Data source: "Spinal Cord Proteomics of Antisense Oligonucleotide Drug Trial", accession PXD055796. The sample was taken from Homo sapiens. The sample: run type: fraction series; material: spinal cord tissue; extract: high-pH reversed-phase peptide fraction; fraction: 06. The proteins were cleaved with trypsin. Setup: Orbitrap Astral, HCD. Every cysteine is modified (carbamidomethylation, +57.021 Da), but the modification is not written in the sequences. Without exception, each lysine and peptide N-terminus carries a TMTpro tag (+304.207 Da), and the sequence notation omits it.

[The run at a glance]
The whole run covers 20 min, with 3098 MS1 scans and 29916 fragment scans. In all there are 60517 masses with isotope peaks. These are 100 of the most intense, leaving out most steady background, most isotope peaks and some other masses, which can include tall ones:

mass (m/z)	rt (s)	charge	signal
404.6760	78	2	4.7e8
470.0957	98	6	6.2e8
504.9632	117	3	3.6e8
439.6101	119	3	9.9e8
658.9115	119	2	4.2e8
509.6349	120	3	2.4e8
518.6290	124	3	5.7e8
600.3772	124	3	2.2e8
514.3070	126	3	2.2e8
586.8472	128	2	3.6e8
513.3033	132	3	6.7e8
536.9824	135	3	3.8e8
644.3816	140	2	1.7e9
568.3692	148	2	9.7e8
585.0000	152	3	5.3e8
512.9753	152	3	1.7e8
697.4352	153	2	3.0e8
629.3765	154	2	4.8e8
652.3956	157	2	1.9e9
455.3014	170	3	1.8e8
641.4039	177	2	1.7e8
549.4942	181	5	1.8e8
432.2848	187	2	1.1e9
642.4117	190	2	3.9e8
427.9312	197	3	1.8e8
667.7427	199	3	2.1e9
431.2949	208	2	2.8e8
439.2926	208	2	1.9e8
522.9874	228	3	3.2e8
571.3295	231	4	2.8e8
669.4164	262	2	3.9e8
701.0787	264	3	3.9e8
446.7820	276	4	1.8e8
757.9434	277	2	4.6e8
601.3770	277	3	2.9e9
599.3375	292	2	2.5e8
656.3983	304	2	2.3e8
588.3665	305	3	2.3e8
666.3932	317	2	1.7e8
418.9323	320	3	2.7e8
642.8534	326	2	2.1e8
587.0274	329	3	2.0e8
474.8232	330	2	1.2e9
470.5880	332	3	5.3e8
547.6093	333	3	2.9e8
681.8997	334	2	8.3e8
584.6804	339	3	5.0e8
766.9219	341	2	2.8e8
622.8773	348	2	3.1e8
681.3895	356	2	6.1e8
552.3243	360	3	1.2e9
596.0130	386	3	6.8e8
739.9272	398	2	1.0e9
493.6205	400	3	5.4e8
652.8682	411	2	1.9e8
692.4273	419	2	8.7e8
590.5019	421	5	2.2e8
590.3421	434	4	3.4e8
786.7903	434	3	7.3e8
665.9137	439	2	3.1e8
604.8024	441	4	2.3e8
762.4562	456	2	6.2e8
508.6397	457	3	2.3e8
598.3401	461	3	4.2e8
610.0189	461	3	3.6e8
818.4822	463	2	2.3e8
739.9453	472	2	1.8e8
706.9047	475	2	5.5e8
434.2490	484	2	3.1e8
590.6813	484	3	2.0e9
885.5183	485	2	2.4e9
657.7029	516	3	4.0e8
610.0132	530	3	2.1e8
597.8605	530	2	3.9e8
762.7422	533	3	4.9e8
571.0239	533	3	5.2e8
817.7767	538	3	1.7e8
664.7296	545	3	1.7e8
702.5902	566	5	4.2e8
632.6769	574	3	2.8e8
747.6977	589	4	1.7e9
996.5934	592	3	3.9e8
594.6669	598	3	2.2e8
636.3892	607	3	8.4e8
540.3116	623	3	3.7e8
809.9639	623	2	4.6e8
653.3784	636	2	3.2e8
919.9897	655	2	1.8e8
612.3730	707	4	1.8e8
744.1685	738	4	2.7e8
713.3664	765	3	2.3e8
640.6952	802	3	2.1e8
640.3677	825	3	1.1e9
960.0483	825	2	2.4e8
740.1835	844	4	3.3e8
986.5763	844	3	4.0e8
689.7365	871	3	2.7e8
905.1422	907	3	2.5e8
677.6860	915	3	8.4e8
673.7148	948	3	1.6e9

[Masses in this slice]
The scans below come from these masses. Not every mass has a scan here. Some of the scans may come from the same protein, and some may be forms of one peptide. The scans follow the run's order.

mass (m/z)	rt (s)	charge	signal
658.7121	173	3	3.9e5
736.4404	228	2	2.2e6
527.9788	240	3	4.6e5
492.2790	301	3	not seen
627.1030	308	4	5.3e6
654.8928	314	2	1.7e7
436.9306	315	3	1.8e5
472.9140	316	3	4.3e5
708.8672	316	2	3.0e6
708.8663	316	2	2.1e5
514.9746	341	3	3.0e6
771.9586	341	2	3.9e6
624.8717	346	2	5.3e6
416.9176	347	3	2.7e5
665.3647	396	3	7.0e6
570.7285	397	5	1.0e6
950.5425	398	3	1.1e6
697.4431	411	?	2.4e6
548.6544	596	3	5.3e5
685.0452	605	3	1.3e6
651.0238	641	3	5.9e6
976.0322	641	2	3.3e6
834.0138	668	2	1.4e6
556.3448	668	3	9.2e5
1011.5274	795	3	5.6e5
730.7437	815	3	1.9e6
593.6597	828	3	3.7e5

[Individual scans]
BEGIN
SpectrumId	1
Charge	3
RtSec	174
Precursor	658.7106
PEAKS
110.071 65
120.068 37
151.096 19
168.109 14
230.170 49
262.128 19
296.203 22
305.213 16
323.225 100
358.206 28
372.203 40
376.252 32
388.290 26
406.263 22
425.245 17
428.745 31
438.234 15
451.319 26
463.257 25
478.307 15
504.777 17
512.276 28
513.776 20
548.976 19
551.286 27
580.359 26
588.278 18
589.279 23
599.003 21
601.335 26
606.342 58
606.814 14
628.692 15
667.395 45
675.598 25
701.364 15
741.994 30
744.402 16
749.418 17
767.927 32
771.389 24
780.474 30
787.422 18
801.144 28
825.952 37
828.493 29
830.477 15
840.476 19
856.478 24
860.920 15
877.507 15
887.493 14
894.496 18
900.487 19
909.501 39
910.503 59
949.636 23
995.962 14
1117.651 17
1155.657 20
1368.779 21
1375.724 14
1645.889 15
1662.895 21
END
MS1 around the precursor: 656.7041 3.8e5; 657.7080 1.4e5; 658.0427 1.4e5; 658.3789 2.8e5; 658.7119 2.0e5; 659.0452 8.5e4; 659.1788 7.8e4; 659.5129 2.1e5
Proposed peptide: TEATIGVDFREK
Reliability: 30%
Other candidates: something else 70%
Assignments: 305.213 is whole tag | 406.263 is b1 | 451.319 is y1 | 580.359 is y2 | 606.342 is b3 | 1368.779 is y9

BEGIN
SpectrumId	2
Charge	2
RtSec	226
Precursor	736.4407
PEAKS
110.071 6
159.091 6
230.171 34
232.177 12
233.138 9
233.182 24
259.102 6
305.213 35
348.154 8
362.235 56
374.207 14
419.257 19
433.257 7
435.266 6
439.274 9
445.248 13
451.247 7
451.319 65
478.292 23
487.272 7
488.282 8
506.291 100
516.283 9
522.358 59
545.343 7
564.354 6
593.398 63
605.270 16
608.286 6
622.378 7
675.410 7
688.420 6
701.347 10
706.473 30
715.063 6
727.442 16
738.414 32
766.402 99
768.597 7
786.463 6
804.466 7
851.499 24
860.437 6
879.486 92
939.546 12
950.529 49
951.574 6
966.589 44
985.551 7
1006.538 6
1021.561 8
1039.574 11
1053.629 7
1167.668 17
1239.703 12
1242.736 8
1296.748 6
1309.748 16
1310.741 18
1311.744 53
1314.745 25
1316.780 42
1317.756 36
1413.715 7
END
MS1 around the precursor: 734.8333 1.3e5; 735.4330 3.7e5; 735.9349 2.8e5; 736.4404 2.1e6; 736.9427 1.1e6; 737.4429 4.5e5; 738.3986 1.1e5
Proposed peptide: GGSPYIAAK
Reliability: 99%
Assignments: 305.213 is whole tag | 348.154 is int. SPY | 362.235 is b1 | 374.207 is int. PYI | 419.257 is b2 | 435.266 is y5²⁺ | 451.319 is y1 | 478.292 is a3 | 488.282 is b3-H2O | 506.291 is b3 | 516.283 is int. PYIAA | 522.358 is y2 | 593.398 is y3 | 706.473 is y4 | 727.442 is precursor-H2O²⁺ | 738.414 is a5 | 766.402 is b5 | 879.486 is b6 | 950.529 is b7 | 966.589 is y6 | 1021.561 is b8 | 1053.629 is y7

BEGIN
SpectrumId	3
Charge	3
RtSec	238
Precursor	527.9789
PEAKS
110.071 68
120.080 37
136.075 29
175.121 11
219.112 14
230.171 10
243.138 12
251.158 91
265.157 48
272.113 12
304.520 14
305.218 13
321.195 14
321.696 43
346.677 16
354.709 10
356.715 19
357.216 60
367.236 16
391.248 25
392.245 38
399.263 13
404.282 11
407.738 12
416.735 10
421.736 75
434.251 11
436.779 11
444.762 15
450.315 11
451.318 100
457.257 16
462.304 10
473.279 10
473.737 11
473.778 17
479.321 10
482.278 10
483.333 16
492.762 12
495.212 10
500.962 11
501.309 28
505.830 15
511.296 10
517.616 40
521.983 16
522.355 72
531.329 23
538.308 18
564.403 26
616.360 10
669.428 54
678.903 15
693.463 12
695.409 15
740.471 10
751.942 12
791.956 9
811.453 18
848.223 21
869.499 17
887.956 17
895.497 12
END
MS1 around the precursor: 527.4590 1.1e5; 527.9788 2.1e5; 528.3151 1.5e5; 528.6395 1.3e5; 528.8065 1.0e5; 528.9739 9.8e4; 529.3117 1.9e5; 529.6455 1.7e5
Proposed peptide: SHLAEAFAK
Reliability: 99%
Assignments: 110.071 is H immonium | 120.080 is F immonium | 219.112 is int. AF | 265.157 is b2²⁺ | 321.696 is b3²⁺ | 357.216 is b4²⁺ | 392.245 is b1 | 421.736 is b5²⁺ | 451.318 is y1 | 457.257 is b6²⁺ | 501.309 is a2 | 511.296 is b2-H2O | 522.355 is y2 | 669.428 is y3 | 695.409 is b4-H2O | 869.499 is y5 | 895.497 is b6-H2O

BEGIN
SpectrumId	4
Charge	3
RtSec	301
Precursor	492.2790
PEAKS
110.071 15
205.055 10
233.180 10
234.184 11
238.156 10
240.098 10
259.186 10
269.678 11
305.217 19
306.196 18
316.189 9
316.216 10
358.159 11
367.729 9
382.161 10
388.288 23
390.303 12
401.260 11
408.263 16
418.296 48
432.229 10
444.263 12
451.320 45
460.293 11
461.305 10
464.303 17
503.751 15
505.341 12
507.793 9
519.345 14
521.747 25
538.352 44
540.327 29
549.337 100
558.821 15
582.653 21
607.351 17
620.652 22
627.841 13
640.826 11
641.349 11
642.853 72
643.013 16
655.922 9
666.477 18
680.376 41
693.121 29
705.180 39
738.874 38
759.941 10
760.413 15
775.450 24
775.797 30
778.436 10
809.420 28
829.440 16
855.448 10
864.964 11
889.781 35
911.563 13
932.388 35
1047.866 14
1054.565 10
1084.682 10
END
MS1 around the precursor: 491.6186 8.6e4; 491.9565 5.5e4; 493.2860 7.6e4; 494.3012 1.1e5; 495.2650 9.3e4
Proposed peptide: LMMEQSK
Reliability: 95%
Assignments: 269.678 is y2²⁺ | 390.303 is a1 | 418.296 is b1 | 451.320 is y1 | 538.352 is y2 | 549.337 is b2 | 680.376 is b3 | 809.420 is b4

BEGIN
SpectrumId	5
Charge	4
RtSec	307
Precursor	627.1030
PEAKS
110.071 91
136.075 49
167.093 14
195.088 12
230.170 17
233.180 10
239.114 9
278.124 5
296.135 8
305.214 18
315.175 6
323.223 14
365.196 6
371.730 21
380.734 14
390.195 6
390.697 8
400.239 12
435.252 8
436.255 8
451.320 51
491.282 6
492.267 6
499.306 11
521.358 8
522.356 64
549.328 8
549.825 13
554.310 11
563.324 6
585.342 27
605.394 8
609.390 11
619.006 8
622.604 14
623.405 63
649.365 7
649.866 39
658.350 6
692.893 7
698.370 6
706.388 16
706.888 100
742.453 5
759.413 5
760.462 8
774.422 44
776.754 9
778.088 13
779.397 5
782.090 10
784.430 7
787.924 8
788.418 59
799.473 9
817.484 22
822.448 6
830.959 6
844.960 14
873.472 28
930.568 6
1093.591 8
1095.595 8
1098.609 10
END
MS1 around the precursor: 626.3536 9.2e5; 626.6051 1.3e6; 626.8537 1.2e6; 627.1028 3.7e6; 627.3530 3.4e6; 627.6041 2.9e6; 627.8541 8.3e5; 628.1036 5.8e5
Proposed peptide: MKETAENYLGHTAK
Reliability: 99%
Assignments: 110.071 is H immonium | 136.075 is Y immonium | 167.093 is int. GH-CO | 195.088 is int. GH | 239.114 is int. HT | 278.124 is int. GHT-H2O | 296.135 is int. GHT | 305.214 is whole tag | 371.730 is y4-H2O²⁺ | 380.734 is y4²⁺ | 400.239 is y5-H2O²⁺ | 436.255 is b1 | 451.320 is y1 | 499.306 is b3²⁺ | 522.356 is y2 | 549.825 is b4²⁺ | 585.342 is b5²⁺ | 605.394 is y3-H2O | 622.604 is precursor-H2O⁴⁺ | 623.405 is y3 | 649.866 is b6²⁺ | 698.370 is b7-NH3²⁺ | 706.888 is b7²⁺ | 742.453 is y4-H2O | 760.462 is y4 | 788.418 is b8²⁺ | 799.473 is y5-H2O | 817.484 is y5 | 844.960 is b9²⁺ | 873.472 is b10²⁺ | 930.568 is y6

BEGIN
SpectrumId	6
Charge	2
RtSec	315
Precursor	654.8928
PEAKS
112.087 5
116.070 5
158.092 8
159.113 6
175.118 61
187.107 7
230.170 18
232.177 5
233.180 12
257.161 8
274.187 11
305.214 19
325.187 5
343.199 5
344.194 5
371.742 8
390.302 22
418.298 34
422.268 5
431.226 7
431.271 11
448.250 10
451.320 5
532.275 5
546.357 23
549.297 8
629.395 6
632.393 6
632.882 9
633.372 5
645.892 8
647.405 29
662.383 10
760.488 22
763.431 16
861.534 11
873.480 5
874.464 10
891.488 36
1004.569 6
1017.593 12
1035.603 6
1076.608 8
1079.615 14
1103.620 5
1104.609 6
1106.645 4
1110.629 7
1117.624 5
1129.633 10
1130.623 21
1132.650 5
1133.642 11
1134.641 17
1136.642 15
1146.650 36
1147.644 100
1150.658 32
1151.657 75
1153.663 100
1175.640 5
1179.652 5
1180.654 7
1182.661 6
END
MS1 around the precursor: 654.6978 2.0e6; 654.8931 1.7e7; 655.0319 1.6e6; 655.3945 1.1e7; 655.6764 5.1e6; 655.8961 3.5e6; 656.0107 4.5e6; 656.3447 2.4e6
Proposed peptide: IQTLTSSVR
Reliability: 99%
Assignments: 112.087 is R-NH3 immonium | 158.092 is y1-NH3 | 175.118 is y1 | 257.161 is y2-NH3 | 274.187 is y2 | 305.214 is whole tag | 325.187 is int. QTL-H2O | 343.199 is int. QTL | 344.194 is y3-NH3 | 390.302 is a1 | 418.298 is b1 | 431.226 is y4-NH3 | 448.250 is y4 | 532.275 is y5-NH3 | 546.357 is b2 | 549.297 is y5 | 629.395 is b3-H2O | 645.892 is precursor-H2O²⁺ | 647.405 is b3 | 662.383 is y6 | 760.488 is b4 | 763.431 is y7 | 861.534 is b5 | 873.480 is y8-H2O | 874.464 is y8-NH3 | 891.488 is y8 | 1017.593 is b7-H2O | 1035.603 is b7

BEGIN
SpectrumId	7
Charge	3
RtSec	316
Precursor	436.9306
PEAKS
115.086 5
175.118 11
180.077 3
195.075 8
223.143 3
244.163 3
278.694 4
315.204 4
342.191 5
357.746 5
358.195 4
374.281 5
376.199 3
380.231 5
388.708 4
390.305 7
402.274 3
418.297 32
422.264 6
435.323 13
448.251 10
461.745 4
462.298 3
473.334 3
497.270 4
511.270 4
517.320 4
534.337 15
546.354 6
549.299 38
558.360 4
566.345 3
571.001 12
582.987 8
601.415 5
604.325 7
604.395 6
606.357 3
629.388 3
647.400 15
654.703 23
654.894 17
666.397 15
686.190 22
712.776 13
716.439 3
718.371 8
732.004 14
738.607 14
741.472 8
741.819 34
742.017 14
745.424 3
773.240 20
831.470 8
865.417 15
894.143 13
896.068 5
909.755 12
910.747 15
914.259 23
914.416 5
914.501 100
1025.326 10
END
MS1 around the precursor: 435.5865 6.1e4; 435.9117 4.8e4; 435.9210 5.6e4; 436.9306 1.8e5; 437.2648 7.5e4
Same neutral mass as scan 6, in a different charge state and at about the same time. Recurring here: scan 6's b1, b2, b3, y1, y4 and y5.
Proposed peptide: IQTLTSSVR
Reliability: 99%
Assignments: 175.118 is y1 | 390.305 is a1 | 418.297 is b1 | 448.251 is y4 | 546.354 is b2 | 549.299 is y5 | 629.388 is b3-H2O | 647.400 is b3 | 654.894 is precursor²⁺ | 745.424 is y7-H2O

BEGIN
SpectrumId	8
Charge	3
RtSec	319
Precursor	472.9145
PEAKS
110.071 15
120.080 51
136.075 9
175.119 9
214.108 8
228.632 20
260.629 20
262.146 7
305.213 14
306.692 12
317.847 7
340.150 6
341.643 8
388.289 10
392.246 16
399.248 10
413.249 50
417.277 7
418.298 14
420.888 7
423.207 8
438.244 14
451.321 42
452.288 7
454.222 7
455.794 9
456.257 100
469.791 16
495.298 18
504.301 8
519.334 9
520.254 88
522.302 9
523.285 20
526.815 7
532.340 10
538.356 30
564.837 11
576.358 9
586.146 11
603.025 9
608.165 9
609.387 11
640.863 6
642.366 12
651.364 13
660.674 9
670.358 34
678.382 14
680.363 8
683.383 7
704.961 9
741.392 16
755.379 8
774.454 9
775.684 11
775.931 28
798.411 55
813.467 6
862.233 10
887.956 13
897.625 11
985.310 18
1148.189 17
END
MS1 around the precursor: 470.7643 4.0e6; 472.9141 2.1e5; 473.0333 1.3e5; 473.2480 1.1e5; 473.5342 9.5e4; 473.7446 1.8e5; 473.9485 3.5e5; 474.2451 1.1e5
Proposed peptide: SMFAGVPTM[Oxidation]R
Reliability: 99%
Assignments: 120.080 is F immonium | 175.119 is y1 | 228.632 is y4-CH4SO²⁺ | 260.629 is y4²⁺ | 305.213 is whole tag | 392.246 is b1 | 423.207 is y3 | 456.257 is y4-CH4SO | 495.298 is a2 | 520.254 is y4 | 523.285 is b2 | 642.366 is a3 | 670.358 is b3 | 683.383 is y7-CH4SO | 741.392 is b4 | 798.411 is b5

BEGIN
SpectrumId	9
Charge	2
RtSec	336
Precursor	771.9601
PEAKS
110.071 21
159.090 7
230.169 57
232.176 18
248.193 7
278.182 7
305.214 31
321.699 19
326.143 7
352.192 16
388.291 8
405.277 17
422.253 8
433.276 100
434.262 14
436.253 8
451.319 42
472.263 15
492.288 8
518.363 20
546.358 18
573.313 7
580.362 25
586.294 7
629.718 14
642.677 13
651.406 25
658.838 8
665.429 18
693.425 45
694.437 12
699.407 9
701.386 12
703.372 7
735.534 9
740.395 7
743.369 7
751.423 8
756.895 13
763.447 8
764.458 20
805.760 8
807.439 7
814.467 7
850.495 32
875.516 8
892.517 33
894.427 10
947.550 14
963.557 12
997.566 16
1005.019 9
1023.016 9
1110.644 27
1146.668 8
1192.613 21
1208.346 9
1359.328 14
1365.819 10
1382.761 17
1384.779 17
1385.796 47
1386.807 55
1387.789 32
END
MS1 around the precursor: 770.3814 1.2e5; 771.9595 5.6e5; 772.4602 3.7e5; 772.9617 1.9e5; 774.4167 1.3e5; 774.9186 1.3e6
Proposed peptide: QLFAQAEK
Reliability: 99%
Assignments: 305.214 is whole tag | 405.277 is a1 | 433.276 is b1 | 451.319 is y1 | 518.363 is a2 | 546.358 is b2 | 580.362 is y2 | 651.406 is y3 | 665.429 is a3 | 693.425 is b3 | 763.447 is precursor-NH3²⁺ | 764.458 is b4 | 850.495 is y5 | 892.517 is b5 | 963.557 is b6 | 997.566 is y6 | 1110.644 is y7

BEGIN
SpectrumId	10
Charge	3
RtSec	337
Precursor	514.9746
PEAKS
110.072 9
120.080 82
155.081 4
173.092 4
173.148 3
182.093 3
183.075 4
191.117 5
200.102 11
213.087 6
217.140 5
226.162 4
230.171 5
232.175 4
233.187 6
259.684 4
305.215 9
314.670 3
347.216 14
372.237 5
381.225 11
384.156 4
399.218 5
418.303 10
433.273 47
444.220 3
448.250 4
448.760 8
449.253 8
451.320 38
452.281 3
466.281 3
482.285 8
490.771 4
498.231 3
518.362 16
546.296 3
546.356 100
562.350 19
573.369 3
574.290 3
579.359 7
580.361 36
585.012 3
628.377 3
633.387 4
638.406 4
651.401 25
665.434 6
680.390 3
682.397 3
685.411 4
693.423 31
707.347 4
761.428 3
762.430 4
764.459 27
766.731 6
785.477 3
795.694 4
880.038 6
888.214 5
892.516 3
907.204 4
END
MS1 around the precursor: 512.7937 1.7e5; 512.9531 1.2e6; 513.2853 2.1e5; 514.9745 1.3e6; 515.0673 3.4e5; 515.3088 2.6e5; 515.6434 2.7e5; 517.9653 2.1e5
Same neutral mass as scan 9, in a different charge state and at about the same time. Shared peaks include that scan's b1, b2, b3, b4, b5, y1, y2 and y3.
Proposed peptide: QLFAQAEK
Reliability: 99%
Assignments: 120.080 is F immonium | 200.102 is int. AQ | 226.162 is y1²⁺ | 305.215 is whole tag | 381.225 is y4-H2O²⁺ | 433.273 is b1 | 451.320 is y1 | 490.771 is y6-NH3²⁺ | 518.362 is a2 | 546.356 is b2 | 562.350 is y2-H2O | 580.361 is y2 | 633.387 is y3-H2O | 651.401 is y3 | 665.434 is a3 | 693.423 is b3 | 762.430 is y4-NH3 | 764.459 is b4 | 892.516 is b5

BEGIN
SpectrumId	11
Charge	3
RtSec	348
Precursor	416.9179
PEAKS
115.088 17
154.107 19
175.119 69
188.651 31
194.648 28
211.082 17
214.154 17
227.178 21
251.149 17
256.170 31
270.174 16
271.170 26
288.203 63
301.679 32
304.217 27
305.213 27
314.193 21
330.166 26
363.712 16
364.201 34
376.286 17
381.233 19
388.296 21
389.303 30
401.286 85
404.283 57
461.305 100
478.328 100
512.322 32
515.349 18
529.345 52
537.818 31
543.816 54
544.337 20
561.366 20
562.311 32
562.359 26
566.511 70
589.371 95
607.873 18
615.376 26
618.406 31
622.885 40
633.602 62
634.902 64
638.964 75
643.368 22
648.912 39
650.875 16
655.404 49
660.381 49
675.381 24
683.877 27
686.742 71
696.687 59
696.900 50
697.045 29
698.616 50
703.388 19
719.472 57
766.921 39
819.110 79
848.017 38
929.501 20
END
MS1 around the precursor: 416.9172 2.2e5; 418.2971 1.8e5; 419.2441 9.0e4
Proposed peptide: VGQMQILR
Reliability: 99%
Assignments: 175.119 is y1 | 288.203 is y2 | 305.213 is whole tag | 376.286 is a1 | 401.286 is y3 | 404.283 is b1 | 461.305 is b2 | 512.322 is y4-NH3 | 529.345 is y4 | 561.366 is a3 | 660.381 is y5

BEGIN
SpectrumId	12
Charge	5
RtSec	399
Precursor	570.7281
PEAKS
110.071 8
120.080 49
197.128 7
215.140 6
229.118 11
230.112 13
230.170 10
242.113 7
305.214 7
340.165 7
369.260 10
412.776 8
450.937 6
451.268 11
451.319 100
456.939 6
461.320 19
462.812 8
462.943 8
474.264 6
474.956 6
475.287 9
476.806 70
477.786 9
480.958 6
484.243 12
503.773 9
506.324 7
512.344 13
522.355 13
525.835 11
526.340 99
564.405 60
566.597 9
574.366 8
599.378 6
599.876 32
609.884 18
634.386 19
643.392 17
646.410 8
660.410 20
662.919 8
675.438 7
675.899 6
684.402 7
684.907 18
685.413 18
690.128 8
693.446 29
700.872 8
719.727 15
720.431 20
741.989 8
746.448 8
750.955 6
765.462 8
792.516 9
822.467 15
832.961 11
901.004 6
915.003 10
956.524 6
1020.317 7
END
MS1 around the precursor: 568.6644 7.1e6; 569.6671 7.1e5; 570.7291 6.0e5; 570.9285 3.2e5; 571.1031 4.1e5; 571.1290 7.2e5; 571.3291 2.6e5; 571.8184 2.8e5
Proposed peptide: KSQVFSTAADGQTQVEIK
Reliability: 99%
Assignments: 120.080 is F immonium | 229.118 is int. VE | 230.112 is int. QT | 305.214 is whole tag | 369.260 is b1²⁺ | 412.776 is b2²⁺ | 451.319 is y1 | 476.806 is b3²⁺ | 526.340 is b4²⁺ | 564.405 is y2 | 599.876 is b5²⁺ | 634.386 is b6-H2O²⁺ | 643.392 is b6²⁺ | 675.438 is y3-H2O | 684.907 is b7-H2O²⁺ | 685.413 is b7-NH3²⁺ | 693.446 is y3 | 720.431 is b8-H2O²⁺ | 792.516 is y4 | 822.467 is b10²⁺ | 915.003 is b12²⁺ | 956.524 is b13-H2O²⁺

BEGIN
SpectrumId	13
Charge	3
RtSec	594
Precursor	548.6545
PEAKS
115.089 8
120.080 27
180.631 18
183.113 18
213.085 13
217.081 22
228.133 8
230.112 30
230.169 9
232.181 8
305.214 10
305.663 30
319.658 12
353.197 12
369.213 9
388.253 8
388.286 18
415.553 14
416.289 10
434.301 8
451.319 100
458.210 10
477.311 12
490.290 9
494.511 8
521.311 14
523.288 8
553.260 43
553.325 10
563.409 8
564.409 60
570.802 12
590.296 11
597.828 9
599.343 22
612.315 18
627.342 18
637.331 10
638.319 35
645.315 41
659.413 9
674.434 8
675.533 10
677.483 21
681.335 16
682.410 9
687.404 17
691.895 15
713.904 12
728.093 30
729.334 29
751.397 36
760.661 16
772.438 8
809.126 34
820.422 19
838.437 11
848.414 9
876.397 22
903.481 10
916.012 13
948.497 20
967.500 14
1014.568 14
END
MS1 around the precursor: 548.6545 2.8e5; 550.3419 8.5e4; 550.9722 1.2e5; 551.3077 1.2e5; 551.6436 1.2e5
Proposed peptide: M[Oxidation]ADLSELLK
Reliability: 99%
Assignments: 305.214 is whole tag | 434.301 is y1-NH3 | 451.319 is y1 | 523.288 is b2 | 564.409 is y2 | 638.319 is b3 | 677.483 is y3 | 687.404 is b4-CH4SO | 751.397 is b4 | 820.422 is b5-H2O | 838.437 is b5 | 903.481 is b6-CH4SO

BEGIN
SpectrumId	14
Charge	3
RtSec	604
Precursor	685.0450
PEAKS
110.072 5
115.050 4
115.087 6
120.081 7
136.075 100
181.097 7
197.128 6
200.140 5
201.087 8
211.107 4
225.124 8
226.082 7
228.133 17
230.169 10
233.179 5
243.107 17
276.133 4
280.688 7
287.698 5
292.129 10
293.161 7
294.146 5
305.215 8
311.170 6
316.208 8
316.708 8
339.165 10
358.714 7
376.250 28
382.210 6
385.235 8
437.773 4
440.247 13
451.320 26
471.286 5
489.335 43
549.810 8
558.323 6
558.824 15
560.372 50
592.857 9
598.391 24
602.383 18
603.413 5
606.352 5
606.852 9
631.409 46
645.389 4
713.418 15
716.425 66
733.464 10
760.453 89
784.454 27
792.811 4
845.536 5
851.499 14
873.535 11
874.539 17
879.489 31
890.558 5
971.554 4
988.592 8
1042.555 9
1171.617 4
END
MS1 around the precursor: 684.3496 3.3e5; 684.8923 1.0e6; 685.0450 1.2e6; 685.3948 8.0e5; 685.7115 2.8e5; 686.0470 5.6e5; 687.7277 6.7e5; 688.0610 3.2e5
Proposed peptide: PSINYYQVADFK
Reliability: 99%
Assignments: 120.081 is F immonium | 136.075 is Y immonium | 305.215 is whole tag | 451.320 is y1 | 471.286 is b2-H2O | 598.391 is y2 | 602.383 is b3 | 713.418 is y3 | 716.425 is b4 | 784.454 is y4 | 851.499 is a5 | 879.489 is b5 | 1042.555 is b6

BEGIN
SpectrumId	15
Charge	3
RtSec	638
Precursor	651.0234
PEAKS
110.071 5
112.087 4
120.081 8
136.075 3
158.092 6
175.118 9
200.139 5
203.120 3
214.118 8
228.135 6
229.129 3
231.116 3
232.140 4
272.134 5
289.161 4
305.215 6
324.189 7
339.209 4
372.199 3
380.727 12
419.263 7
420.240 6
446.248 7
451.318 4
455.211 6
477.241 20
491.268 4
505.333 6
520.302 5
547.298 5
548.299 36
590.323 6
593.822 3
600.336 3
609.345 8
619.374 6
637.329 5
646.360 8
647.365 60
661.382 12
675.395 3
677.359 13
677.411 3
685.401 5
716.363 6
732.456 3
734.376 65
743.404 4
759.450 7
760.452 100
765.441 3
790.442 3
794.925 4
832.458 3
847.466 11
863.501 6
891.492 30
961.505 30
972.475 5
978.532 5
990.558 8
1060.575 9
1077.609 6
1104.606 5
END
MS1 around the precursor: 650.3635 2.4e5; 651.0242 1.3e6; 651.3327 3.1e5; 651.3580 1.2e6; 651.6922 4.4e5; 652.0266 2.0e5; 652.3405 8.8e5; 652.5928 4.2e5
Proposed peptide: NEVLMVNIGSLSTGGR
Reliability: 99%
Assignments: 112.087 is R-NH3 immonium | 158.092 is y1-NH3 | 175.118 is y1 | 200.139 is int. NI-CO | 203.120 is int. MV-CO | 214.118 is int. VN | 228.135 is int. NI | 231.116 is int. MV | 232.140 is y2 | 272.134 is y3-NH3 | 289.161 is y3 | 305.215 is whole tag | 372.199 is y4-H2O | 419.263 is b1 | 477.241 is y5 | 520.302 is a2 | 548.299 is b2 | 590.323 is y6 | 619.374 is a3 | 647.365 is b3 | 677.359 is y7 | 716.363 is y8-H2O | 732.456 is a4 | 734.376 is y8 | 760.452 is b4 | 847.466 is y9 | 863.501 is a5 | 891.492 is b5 | 961.505 is y10 | 990.558 is b6 | 1060.575 is y11 | 1104.606 is b7

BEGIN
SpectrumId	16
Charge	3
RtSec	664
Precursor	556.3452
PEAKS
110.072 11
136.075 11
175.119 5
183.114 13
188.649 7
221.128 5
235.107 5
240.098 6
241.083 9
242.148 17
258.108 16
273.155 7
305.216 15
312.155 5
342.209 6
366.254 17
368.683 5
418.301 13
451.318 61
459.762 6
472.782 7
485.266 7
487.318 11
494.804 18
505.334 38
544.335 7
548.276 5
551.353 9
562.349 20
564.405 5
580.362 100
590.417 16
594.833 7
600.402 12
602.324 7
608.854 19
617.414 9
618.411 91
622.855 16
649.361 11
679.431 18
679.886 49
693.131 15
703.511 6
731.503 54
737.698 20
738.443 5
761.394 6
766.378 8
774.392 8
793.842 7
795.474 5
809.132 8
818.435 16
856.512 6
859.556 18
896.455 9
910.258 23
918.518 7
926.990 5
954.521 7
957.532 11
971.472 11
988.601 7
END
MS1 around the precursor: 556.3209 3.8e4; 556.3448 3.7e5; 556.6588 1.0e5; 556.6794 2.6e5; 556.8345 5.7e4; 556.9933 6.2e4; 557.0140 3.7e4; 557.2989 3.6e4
Proposed peptide: LSLLQEVEK
Reliability: 99%
Assignments: 240.098 is int. QE-H2O | 242.148 is int. LQ | 258.108 is int. QE | 305.216 is whole tag | 418.301 is b1 | 451.318 is y1 | 459.762 is y5-H2O²⁺ | 487.318 is b2-H2O | 505.334 is b2 | 562.349 is y2-H2O | 580.362 is y2 | 590.417 is a3 | 600.402 is b3-H2O | 618.411 is b3 | 679.431 is y3 | 731.503 is b4 | 859.556 is b5 | 918.518 is y5-H2O | 988.601 is b6

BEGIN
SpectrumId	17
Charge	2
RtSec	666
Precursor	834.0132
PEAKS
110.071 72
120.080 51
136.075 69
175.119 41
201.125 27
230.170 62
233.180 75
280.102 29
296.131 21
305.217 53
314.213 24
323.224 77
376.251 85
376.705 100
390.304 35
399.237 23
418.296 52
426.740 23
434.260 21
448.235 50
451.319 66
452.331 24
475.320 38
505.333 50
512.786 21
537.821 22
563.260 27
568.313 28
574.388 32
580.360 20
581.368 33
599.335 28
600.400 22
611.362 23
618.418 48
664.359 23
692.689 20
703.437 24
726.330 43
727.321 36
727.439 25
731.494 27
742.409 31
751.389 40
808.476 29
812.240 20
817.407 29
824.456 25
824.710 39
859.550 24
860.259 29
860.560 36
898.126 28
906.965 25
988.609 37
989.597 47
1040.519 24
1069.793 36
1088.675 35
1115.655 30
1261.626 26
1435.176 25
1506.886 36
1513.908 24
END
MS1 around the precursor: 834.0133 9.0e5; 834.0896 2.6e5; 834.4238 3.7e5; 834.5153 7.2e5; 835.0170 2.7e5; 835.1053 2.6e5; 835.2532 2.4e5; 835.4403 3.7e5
The same neutral mass as scan 16, at another charge and at about the same time. Shared peaks include that scan's b1, b2, b3, b4, b5, b6, y1 and y2.
Proposed peptide: LSLLQEVEK
Reliability: 99%
Assignments: 390.304 is a1 | 418.296 is b1 | 451.319 is y1 | 505.333 is b2 | 580.360 is y2 | 600.400 is b3-H2O | 618.418 is b3 | 731.494 is b4 | 808.476 is y4 | 859.550 is b5 | 988.609 is b6

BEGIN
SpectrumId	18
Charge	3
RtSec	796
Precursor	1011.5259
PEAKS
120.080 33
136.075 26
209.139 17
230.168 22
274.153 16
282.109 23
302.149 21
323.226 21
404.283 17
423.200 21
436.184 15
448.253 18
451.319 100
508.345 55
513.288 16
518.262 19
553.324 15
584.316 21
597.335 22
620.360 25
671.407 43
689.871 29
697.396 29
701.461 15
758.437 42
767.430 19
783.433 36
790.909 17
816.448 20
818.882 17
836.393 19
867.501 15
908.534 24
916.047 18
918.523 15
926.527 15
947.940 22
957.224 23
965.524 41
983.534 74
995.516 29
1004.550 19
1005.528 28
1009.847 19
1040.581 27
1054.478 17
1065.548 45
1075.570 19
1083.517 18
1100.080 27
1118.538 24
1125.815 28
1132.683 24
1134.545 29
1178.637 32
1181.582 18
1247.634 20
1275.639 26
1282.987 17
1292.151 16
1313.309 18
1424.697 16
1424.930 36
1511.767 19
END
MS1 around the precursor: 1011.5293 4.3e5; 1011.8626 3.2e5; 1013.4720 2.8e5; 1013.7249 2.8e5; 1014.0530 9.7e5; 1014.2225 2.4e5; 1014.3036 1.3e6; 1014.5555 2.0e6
Proposed peptide: VSEYSLPSDATGPFVLSGYSGYK
Reliability: 90%
Assignments: 120.080 is F immonium | 136.075 is Y immonium | 302.149 is int. GPF | 404.283 is b1 | 451.319 is y1 | 620.360 is b3 | 671.407 is y3 | 758.437 is y4 | 783.433 is b4 | 965.524 is b6-H2O | 983.534 is b6 | 1005.528 is precursor-H2O³⁺ | 1065.548 is y7 | 1178.637 is y8 | 1511.767 is b12

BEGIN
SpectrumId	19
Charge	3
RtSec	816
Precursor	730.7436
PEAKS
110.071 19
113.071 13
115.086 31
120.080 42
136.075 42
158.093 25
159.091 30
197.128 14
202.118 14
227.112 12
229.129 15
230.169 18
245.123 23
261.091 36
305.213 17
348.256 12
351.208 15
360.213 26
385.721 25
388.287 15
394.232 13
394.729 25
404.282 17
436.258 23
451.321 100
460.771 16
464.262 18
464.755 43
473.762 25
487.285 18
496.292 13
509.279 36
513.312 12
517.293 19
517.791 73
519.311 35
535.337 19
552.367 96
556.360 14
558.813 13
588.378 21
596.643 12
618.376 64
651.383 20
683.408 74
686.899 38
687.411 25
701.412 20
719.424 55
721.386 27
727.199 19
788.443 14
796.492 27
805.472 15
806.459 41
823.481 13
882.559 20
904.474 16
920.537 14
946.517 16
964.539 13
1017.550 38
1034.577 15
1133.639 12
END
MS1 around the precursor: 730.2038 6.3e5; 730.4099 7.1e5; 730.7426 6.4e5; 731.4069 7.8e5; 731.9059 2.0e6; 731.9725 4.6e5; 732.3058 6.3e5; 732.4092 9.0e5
Proposed peptide: VDVTSRAVMEIMTK via the M+2 peak
Reliability: 85%
Other candidates: something else 15%
Assignments: 305.213 is whole tag | 404.282 is b1 | 451.321 is y1 | 519.311 is b2 | 535.337 is y2-NH3 | 552.367 is y2 | 618.376 is b3 | 683.408 is y3 | 701.412 is b4-H2O | 719.424 is b4 | 788.443 is b5-H2O | 796.492 is y4 | 806.459 is b5

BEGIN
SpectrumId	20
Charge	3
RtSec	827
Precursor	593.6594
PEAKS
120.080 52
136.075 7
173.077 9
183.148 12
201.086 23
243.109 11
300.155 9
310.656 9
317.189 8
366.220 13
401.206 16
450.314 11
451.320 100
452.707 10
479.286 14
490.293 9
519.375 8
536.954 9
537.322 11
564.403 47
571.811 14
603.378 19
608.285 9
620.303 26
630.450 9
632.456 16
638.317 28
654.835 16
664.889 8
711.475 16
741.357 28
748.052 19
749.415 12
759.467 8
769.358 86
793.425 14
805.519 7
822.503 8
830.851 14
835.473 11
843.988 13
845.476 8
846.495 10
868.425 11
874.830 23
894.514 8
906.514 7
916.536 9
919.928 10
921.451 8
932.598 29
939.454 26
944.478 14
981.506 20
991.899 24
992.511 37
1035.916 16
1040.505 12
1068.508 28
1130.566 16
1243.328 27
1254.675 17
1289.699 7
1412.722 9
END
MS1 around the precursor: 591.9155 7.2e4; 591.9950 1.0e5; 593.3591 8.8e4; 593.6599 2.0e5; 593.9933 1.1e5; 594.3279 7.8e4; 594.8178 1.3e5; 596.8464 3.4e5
Proposed peptide: MDSMVAEFLK
Reliability: 99%
Assignments: 120.080 is F immonium | 300.155 is int. VAE | 451.320 is y1 | 564.403 is y2 | 620.303 is b3-H2O | 638.317 is b3 | 711.475 is y3 | 741.357 is a4 | 769.358 is b4 | 822.503 is y4-H2O | 868.425 is b5 | 921.451 is b6-H2O | 939.454 is b6 | 1040.505 is a7 | 1068.508 is b7

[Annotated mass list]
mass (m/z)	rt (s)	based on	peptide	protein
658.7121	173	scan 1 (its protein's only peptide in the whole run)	TEATIGVDFREK (only a guess)	RAB33A, if the peptide is right (rests on one peptide)
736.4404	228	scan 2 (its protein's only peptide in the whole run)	GGSPYIAAK	DNAJC19 (rests on one peptide)
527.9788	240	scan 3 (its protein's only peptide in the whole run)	SHLAEAFAK	RIC3 (rests on one peptide)
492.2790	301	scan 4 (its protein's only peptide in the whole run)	LMMEQSK	AKAP8L (rests on one peptide)
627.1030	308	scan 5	MKETAENYLGHTAK	HSPA9
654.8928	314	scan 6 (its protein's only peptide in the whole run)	IQTLTSSVR	POR (rests on one peptide)
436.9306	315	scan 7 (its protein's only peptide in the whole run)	IQTLTSSVR	POR (rests on one peptide)
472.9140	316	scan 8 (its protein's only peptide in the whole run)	SMFAGVPTM[Oxidation]R	SURF4 (rests on one peptide)
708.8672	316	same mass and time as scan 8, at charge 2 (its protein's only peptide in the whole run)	SMFAGVPTM[Oxidation]R	SURF4 (rests on one peptide)
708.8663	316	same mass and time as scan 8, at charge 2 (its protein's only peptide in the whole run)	SMFAGVPTM[Oxidation]R	SURF4 (rests on one peptide)
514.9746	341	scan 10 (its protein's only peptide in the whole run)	QLFAQAEK	LZTFL1 (rests on one peptide)
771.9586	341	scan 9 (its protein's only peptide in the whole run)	QLFAQAEK	LZTFL1 (rests on one peptide)
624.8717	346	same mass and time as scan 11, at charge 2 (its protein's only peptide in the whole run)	VGQMQILR	WASHC5 (rests on one peptide)
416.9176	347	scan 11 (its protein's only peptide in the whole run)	VGQMQILR	WASHC5 (rests on one peptide)
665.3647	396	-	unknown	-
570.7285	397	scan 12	KSQVFSTAADGQTQVEIK	HSPA9
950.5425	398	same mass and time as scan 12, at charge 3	KSQVFSTAADGQTQVEIK	HSPA9
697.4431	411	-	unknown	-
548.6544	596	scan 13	M[Oxidation]ADLSELLK	HMOX2
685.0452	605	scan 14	PSINYYQVADFK	RNASET2
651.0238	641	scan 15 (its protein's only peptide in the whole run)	NEVLMVNIGSLSTGGR	EIF2S3B (or a close relative) (rests on one peptide)
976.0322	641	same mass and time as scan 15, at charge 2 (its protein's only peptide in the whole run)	NEVLMVNIGSLSTGGR	EIF2S3B (or a close relative) (rests on one peptide)
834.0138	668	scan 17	LSLLQEVEK	KIF1A
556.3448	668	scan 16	LSLLQEVEK	KIF1A
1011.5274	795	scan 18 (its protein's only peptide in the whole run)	VSEYSLPSDATGPFVLSGYSGYK	WDR91 (rests on one peptide)
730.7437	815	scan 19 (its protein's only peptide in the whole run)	VDVTSRAVMEIMTK via the M+2 peak	SH3GL2 (rests on one peptide)
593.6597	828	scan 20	MDSMVAEFLK	CAP2

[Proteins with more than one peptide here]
- Scans 5 and 12: 2 peptides of Stress-70 protein, mitochondrial (HSPA9, P38646). These scans cover residues 174-187 and 468-485 of its 679 residues.